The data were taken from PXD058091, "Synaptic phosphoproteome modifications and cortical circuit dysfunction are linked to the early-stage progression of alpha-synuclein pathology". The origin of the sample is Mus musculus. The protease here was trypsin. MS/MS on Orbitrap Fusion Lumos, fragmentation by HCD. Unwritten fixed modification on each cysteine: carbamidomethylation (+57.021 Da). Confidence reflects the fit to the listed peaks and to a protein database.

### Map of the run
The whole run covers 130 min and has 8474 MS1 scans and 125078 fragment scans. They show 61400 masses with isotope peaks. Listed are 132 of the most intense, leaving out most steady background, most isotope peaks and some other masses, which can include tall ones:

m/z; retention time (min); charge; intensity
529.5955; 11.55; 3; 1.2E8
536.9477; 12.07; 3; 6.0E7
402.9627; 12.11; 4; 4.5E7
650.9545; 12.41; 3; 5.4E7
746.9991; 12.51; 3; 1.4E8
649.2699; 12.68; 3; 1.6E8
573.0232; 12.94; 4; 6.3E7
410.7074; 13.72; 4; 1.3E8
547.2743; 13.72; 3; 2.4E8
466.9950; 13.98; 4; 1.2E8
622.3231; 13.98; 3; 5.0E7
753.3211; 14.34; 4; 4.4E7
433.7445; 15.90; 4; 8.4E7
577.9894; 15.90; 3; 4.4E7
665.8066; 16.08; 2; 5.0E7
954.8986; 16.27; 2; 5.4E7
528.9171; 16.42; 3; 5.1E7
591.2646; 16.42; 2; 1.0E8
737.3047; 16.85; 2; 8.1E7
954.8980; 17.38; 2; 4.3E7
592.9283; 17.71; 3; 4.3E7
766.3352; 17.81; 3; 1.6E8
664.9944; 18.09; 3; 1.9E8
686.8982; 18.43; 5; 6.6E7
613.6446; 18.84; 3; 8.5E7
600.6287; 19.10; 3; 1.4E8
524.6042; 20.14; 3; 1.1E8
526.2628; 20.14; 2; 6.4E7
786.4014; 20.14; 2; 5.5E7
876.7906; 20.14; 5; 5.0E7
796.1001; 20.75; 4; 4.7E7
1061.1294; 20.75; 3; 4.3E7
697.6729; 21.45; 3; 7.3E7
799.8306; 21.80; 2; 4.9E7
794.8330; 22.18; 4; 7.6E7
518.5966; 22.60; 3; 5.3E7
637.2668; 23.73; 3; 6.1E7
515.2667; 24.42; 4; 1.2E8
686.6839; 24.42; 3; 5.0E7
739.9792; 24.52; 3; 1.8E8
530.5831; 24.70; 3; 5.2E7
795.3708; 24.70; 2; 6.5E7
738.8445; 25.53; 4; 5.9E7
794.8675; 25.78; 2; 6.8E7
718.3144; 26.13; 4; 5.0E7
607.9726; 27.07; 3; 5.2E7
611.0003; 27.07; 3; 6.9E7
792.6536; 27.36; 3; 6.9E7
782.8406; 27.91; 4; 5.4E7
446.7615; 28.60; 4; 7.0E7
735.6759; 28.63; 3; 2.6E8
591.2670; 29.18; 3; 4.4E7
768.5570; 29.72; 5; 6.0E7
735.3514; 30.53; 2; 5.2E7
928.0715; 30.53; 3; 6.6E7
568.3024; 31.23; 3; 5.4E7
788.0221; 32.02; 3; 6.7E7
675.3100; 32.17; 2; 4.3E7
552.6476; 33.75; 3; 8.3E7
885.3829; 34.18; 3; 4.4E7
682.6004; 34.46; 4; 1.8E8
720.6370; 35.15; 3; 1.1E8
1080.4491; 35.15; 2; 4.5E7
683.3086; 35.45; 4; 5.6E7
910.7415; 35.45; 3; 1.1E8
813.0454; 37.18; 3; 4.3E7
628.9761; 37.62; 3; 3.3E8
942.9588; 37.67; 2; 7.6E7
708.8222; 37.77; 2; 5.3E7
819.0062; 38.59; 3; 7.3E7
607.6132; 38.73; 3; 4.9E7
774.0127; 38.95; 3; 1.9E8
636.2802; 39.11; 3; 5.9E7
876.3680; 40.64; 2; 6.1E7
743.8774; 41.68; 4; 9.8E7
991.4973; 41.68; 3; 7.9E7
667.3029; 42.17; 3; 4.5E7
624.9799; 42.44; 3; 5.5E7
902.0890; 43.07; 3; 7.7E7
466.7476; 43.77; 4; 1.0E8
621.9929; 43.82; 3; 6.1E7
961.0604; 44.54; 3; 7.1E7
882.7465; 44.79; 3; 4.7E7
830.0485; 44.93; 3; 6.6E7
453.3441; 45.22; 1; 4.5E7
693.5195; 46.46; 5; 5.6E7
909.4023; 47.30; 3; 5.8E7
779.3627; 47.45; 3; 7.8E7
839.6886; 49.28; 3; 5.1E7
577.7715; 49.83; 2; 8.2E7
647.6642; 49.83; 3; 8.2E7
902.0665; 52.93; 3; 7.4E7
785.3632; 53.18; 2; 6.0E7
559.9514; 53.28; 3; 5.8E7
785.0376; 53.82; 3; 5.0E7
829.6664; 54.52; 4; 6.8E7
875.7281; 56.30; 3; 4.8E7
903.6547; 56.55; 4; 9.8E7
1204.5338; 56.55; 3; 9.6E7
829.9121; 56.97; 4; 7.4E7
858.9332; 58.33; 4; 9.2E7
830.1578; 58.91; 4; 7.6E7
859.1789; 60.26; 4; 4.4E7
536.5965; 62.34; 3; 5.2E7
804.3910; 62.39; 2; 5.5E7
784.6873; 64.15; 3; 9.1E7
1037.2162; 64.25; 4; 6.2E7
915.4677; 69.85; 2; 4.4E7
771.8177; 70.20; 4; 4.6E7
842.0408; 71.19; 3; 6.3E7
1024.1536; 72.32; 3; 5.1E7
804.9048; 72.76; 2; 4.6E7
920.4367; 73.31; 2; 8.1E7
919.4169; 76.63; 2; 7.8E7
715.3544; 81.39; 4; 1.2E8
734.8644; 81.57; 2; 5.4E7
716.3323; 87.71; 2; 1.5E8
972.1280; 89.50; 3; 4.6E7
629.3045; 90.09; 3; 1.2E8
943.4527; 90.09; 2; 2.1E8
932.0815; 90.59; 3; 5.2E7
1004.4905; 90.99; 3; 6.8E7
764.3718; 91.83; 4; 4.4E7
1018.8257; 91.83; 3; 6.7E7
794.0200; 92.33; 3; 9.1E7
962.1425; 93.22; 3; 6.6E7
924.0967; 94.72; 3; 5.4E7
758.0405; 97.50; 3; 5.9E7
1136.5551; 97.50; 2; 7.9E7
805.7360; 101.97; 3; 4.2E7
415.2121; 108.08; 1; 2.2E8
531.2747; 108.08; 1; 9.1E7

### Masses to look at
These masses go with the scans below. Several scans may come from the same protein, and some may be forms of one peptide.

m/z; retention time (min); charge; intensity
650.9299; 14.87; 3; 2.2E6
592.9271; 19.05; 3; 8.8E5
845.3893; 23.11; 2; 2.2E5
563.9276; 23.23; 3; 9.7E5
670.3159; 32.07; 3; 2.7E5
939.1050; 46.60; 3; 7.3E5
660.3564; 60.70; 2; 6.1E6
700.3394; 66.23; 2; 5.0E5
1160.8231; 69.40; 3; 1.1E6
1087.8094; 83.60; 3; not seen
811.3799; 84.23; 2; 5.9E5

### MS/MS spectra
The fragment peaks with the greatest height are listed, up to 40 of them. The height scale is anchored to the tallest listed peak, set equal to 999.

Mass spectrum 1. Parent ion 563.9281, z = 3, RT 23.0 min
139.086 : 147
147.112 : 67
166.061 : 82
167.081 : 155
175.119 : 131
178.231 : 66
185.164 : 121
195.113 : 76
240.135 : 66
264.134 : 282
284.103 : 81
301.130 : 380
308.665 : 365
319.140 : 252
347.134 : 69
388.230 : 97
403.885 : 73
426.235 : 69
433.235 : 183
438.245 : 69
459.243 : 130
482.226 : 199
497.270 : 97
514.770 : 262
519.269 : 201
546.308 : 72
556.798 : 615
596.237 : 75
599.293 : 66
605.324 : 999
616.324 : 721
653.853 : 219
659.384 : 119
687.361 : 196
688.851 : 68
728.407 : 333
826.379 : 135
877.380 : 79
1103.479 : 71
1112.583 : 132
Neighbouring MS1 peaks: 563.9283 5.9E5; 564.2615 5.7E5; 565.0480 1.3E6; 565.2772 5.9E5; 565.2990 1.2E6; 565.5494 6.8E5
Rank 1: ESS[+79.9663]PPPAEKAPMVNR
Certainty: 0.75
Alternatives: ES[+79.9663]SPPPAEKAPMVNR (confidence 0.20)
Too few site-determining ions to place the modification firmly.
From: B-cell linker protein (Blnk, Q9QUN3)
Fragment annotation (best match):
y1+	175.119
int. PP	195.113
y5++	308.665
y3+	388.230
int. PAEK	426.235
int. PAEKA	497.270
y4+	519.269
y10++	556.798
y5-NH3+	599.293
y11++	605.324
y5+	616.324
y12++	653.853
y6+	687.361
y10+	1112.583

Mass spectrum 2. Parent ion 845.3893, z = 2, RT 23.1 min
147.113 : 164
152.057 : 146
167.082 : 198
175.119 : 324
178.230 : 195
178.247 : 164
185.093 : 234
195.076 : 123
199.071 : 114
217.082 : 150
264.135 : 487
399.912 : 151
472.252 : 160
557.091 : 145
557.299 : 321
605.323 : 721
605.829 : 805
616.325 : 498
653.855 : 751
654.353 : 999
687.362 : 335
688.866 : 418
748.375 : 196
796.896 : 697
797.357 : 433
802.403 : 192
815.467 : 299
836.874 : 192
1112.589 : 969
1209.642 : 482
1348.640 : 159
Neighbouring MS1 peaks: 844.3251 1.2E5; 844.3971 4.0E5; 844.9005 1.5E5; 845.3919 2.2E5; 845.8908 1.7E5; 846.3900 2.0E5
Rank 1: ESS[+79.9663]PPPAEKAPMVNR
Certainty: 0.90
Alternatives: ES[+79.9663]SPPPAEKAPMVNR (confidence 0.10)
Too few site-determining ions to place the modification firmly.
From: B-cell linker protein (Blnk, Q9QUN3)
Fragment annotation (best match):
y1+	175.119
b2-H2O+	199.071
b2+	217.082
y11++	605.323
y11++ iso1	605.829
y5+	616.325
y12++	653.855
y12++ iso1	654.353
y6+	687.362
precursor-NH3++	836.874
y10+	1112.589
y11+	1209.642

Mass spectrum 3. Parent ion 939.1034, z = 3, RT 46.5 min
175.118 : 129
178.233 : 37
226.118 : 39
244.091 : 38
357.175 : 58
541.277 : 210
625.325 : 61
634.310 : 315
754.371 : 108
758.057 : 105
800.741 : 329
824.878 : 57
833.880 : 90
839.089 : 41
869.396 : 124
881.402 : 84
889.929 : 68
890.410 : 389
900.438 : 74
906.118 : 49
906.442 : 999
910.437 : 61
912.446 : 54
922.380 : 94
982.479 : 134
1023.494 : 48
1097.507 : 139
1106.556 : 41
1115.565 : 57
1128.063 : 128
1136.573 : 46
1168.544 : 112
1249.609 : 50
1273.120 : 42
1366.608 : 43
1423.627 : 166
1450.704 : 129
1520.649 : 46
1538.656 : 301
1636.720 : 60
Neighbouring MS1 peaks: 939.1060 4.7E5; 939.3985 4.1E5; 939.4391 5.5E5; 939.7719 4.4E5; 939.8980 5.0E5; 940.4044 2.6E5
Rank 1: MADGAPLAGVRGGLS[+79.9663]DGEGPPGGRGEAQR
Certainty: 0.60
From: Synaptic vesicle glycoprotein 2A (Sv2a, Q9JIS5), if the peptide is right
Fragment annotation:
y1+	175.118
int. GAP	226.118
int. ADG	244.091
y11++	541.277
b14-NH3++	625.325
y13++	634.310
b17-H3PO4++	754.371
precursor-H3PO4+++	906.442
y9-NH3+	910.437
b13-NH3+	1136.573
y26++	1249.609
b16-H3PO4+	1450.704

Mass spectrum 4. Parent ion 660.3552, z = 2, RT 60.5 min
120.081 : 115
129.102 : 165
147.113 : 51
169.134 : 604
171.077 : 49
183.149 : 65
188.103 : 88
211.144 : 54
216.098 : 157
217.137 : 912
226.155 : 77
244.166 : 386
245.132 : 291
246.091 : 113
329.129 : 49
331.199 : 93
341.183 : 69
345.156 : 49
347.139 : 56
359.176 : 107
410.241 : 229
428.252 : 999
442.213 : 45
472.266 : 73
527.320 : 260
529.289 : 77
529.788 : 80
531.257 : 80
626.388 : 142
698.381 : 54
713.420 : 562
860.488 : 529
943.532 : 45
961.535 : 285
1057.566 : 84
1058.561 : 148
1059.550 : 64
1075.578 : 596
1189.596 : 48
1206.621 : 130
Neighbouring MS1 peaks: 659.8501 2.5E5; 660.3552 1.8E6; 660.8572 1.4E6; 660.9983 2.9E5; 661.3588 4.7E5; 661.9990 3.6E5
Rank 1: IMNTFSVVPSPK
Certainty: 0.99
From: Tubulin beta-4B chain (Tubb4b, P68372) (or a close relative)
Fragment annotation:
immonium F	120.081
y1-H2O+	129.102
y1+	147.113
int. NT-CO	188.103
int. NT	216.098
a2+	217.137
y2-H2O+	226.155
y2+	244.166
b2+	245.132
int. MN	246.091
int. MNT-H2O	329.129
y3+	331.199
int. MNT	347.139
b3+	359.176
y4-H2O+	410.241
y4+	428.252
b4-H2O+	442.213
y9-H2O++	472.266
y5+	527.320
y10-H2O++	529.289
y10-H2O++ iso1	529.788
y6+	626.388
y7+	713.420
y8+	860.488
y9-H2O+	943.532
y9+	961.535
y10-H2O+	1057.566
y10-NH3+	1058.561
y10+	1075.578
y11-NH3+	1189.596
y11+	1206.621

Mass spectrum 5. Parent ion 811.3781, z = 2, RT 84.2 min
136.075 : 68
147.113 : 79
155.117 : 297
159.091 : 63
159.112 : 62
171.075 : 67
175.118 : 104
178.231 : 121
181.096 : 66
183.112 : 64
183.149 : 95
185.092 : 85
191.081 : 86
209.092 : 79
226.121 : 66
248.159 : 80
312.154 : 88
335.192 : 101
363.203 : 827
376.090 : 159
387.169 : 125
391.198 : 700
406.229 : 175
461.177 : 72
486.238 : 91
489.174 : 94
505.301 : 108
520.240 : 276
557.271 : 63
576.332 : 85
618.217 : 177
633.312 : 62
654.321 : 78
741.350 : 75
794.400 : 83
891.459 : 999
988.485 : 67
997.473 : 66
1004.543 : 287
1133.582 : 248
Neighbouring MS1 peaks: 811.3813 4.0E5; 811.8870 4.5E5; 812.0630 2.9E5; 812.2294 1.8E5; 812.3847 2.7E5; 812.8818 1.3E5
Rank 1: [-17.0265]-QPS[+79.9663]IELPSMAVASTK
Certainty: 0.99
From: Lymphocyte-specific protein 1 (Lsp1, P19973)
Fragment annotation:
y1+	147.113
a2+	181.096
int. PS	185.092
b2-H2O+	191.081
b2+	209.092
y2+	248.159
y3+	335.192
b3+	376.090
int. PSMA	387.169
b4-H3PO4+	391.198
y4+	406.229
a4+	461.177
int. PSMAV	486.238
b4+	489.174
y5+	505.301
b5-H3PO4+	520.240
int. PSMAVA	557.271
y6+	576.332
b5+	618.217
y8+	794.400
y9+	891.459
y10+	1004.543
y11+	1133.582

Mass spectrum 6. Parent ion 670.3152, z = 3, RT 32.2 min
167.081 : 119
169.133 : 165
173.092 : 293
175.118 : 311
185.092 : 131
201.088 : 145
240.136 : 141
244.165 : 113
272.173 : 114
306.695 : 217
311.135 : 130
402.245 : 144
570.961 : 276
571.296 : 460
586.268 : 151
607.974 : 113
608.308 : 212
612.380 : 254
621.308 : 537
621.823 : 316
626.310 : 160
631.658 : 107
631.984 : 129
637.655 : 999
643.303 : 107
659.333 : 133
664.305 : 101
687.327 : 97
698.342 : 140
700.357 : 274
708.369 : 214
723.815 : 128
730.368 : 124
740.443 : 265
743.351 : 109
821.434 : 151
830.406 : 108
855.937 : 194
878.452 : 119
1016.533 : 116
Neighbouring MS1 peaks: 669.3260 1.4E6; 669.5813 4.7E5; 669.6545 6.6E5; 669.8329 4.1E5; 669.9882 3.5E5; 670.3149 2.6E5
Rank 1: AES[+79.9663]GGKGERMADGAPLAGVR
Certainty: 0.90
From: Synaptic vesicle glycoprotein 2A (Sv2a, Q9JIS5)
Fragment annotation:
a2+	173.092
y1+	175.118
b2+	201.088
y6++	306.695
y4+	402.245
b12-H3PO4++	586.268
y6+	612.380
precursor-H3PO4+++	637.655
precursor-H2O+++	664.305
y14++	700.357
y8+	740.443
y17++	821.434
y18-H3PO4++	855.937

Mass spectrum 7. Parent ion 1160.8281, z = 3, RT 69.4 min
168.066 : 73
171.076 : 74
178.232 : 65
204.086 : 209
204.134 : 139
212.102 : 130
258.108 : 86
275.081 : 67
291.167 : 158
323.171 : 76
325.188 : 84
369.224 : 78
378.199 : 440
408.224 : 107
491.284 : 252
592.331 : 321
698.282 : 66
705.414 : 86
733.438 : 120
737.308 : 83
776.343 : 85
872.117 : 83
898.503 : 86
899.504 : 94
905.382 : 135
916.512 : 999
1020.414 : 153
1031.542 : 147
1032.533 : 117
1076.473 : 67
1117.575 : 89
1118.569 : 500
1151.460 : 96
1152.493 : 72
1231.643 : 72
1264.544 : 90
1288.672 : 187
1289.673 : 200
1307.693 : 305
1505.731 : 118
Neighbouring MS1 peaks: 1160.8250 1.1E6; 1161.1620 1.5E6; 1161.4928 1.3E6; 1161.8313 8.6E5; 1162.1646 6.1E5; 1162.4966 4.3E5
Rank 1: STSENKEEDMLS[+79.9663]GTEADAGCGLSDPNLTLSSGK
Certainty: 0.60
Alternatives: STSENKEEDMLSGT[+79.9663]EADAGCGLSDPNLTLSSGK (confidence 0.35)
Too few site-determining ions to place the modification firmly.
From: Leucine-rich repeat-containing protein 47 (Lrrc47, Q505F5)
Fragment annotation (best match):
b2-H2O+	171.076
y2+	204.134
int. PN	212.102
b3-H2O+	258.108
int. GCG	275.081
y3+	291.167
int. PNL	325.188
y4+	378.199
y5+	491.284
y6+	592.331
y7+	705.414
b7+	776.343
y9-H2O+	898.503
y9-H2O+ iso1	899.504
b8+	905.382
y9+	916.512
b9+	1020.414
y10+	1031.542
y11+	1118.569
b10+	1151.460
b11+	1264.544
y13+	1288.672
y13+ iso1	1289.673
y15+	1505.731

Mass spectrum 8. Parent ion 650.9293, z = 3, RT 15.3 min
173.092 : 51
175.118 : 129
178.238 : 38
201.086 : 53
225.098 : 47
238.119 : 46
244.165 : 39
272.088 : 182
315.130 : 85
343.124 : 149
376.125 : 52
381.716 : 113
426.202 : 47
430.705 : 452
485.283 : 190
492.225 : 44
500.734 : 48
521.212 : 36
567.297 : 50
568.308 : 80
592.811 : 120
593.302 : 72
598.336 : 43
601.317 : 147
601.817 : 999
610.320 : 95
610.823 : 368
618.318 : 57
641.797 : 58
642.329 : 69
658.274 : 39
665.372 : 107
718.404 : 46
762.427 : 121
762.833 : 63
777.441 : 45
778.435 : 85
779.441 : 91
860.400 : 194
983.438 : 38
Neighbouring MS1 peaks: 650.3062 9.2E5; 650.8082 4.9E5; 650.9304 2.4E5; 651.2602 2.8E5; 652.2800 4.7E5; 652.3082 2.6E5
Rank 1: AEQPTESGS[+79.9663]PEVHCGER selected as M+1
Certainty: 0.60
Alternatives: AEQPTES[+79.9663]GSPEVHCGER selected as M+1 (confidence 0.10); AEQPT[+79.9663]ESGSPEVHCGER selected as M+1 (confidence 0.10)
Too few site-determining ions to place the modification firmly.
From: Tyrosine-protein kinase receptor TYRO3 (Tyro3, P55144), if the peptide is right
Fragment annotation (best match):
a2+	173.092
y1+	175.118
b2+	201.086
b4+	426.202
y8++	492.225
y4+	521.212
y5+	658.274
y8+	983.438

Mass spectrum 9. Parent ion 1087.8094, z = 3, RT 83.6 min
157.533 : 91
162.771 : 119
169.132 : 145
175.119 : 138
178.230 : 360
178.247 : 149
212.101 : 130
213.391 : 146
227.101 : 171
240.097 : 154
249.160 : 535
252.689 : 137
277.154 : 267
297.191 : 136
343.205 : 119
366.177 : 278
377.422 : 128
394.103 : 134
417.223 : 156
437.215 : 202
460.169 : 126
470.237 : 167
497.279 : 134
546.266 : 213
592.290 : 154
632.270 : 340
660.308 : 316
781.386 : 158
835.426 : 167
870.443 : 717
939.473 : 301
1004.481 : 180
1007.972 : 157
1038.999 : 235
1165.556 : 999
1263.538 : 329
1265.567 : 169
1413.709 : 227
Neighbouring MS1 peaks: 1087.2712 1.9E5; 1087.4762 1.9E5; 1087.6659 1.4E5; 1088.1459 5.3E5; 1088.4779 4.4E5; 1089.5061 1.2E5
Rank 1: YIFSPGGLSES[+79.9663]PGQLEQQPES[+79.9663]PLNENQR
Certainty: 0.55
Alternatives: YIFS[+79.9663]PGGLSESPGQLEQQPES[+79.9663]PLNENQR (confidence 0.30); YIFSPGGLS[+79.9663]ESPGQLEQQPES[+79.9663]PLNENQR (confidence 0.05)
Too few site-determining ions to place the modification firmly.
From: Tyrosine-protein kinase receptor TYRO3 (Tyro3, P55144)
Fragment annotation (best match):
y1+	175.119
int. PE	227.101
a2+	249.160
b2+	277.154
int. ES[+79.9663]P	394.103
y3+	417.223
y8-H3PO4++	470.237
y4+	546.266
y10++	632.270
y5+	660.308
b8+	835.426
y7+	870.443
y8-H3PO4+	939.473
y10-H3PO4+	1165.556
y10+	1263.538

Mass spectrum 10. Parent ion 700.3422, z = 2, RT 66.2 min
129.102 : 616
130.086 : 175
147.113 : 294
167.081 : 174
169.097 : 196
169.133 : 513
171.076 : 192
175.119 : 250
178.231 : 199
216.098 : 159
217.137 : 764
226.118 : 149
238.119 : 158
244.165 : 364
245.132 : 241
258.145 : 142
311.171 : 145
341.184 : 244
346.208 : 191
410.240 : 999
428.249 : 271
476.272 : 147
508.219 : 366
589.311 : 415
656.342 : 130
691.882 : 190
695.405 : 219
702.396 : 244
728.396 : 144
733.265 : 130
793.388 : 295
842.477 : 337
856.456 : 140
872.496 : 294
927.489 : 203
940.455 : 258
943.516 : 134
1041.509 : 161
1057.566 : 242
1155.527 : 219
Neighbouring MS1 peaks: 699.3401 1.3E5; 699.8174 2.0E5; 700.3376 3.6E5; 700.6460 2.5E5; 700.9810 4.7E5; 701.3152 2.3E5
Against scan 4, this peptide measures about 79.97 Da heavier. The peaks in common include scan 4's b2+, y1+ and y2+. Moved by the same mass: that scan's y4+ to 508.219, y8+ to 940.455, y9+ to 1041.509, y10+ to 1155.527.
Rank 1: IMNTFSVVPS[+79.9663]PK
Certainty: 0.98
From: Tubulin beta-4B chain (Tubb4b, P68372) (or a close relative)
Fragment annotation:
y1-H2O+	129.102
y1-NH3+	130.086
y1+	147.113
int. NT	216.098
a2+	217.137
y2+	244.165
b2+	245.132
y4-H3PO4+	410.240
y4+	508.219
y7-H3PO4+	695.405
b7+	793.388
y8-H3PO4+	842.477
y8+	940.455
y9-H3PO4+	943.516
y9+	1041.509
y10-H3PO4+	1057.566
y10+	1155.527

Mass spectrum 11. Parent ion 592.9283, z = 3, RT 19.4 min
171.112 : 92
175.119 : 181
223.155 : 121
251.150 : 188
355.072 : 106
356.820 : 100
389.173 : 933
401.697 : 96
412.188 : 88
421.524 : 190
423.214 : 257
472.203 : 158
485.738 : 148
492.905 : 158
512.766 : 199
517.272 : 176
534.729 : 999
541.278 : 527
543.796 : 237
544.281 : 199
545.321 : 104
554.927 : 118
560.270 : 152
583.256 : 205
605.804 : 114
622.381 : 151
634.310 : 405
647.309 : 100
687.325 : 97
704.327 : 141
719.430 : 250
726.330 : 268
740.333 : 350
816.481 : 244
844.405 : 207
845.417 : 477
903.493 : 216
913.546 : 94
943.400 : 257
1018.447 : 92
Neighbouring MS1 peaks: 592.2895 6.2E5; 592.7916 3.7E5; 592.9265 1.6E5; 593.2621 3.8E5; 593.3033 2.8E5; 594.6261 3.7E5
Rank 1: GGLS[+79.9663]DGEGPPGGRGEAQR
Certainty: 0.90
From: Synaptic vesicle glycoprotein 2A (Sv2a, Q9JIS5)
Fragment annotation:
y1+	175.119
b5-H3PO4+	412.188
y10++	512.766
y11++	541.278
y12++	605.804
y13++	634.310
y15-H3PO4++	726.330

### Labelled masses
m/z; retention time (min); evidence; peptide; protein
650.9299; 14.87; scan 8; AEQPTESGS[+79.9663]PEVHCGER selected as M+1 (uncertain); Tyro3, if the peptide is right
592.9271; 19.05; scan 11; GGLS[+79.9663]DGEGPPGGRGEAQR; Sv2a
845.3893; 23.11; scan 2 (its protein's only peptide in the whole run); ESS[+79.9663]PPPAEKAPMVNR (site uncertain); Blnk (rests on one peptide)
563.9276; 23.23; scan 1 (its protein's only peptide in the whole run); ESS[+79.9663]PPPAEKAPMVNR (site uncertain); Blnk (rests on one peptide)
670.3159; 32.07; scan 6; AES[+79.9663]GGKGERMADGAPLAGVR; Sv2a
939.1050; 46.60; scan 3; MADGAPLAGVRGGLS[+79.9663]DGEGPPGGRGEAQR (uncertain); Sv2a, if the peptide is right
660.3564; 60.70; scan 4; IMNTFSVVPSPK; Tubb4b (or a close relative)
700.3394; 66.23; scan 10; IMNTFSVVPS[+79.9663]PK; Tubb4b (or a close relative)
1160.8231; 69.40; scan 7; STSENKEEDMLS[+79.9663]GTEADAGCGLSDPNLTLSSGK (site uncertain); Lrrc47
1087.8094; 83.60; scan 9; YIFSPGGLSES[+79.9663]PGQLEQQPES[+79.9663]PLNENQR (site uncertain); Tyro3
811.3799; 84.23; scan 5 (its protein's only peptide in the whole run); [-17.0265]-QPS[+79.9663]IELPSMAVASTK; Lsp1 (rests on one peptide)

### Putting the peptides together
- Scans 6 and 11: 2 peptides of Synaptic vesicle glycoprotein 2A (Sv2a, Q9JIS5). These scans cover residues 104-141 of its 742 residues. Scan 3 may belong here too.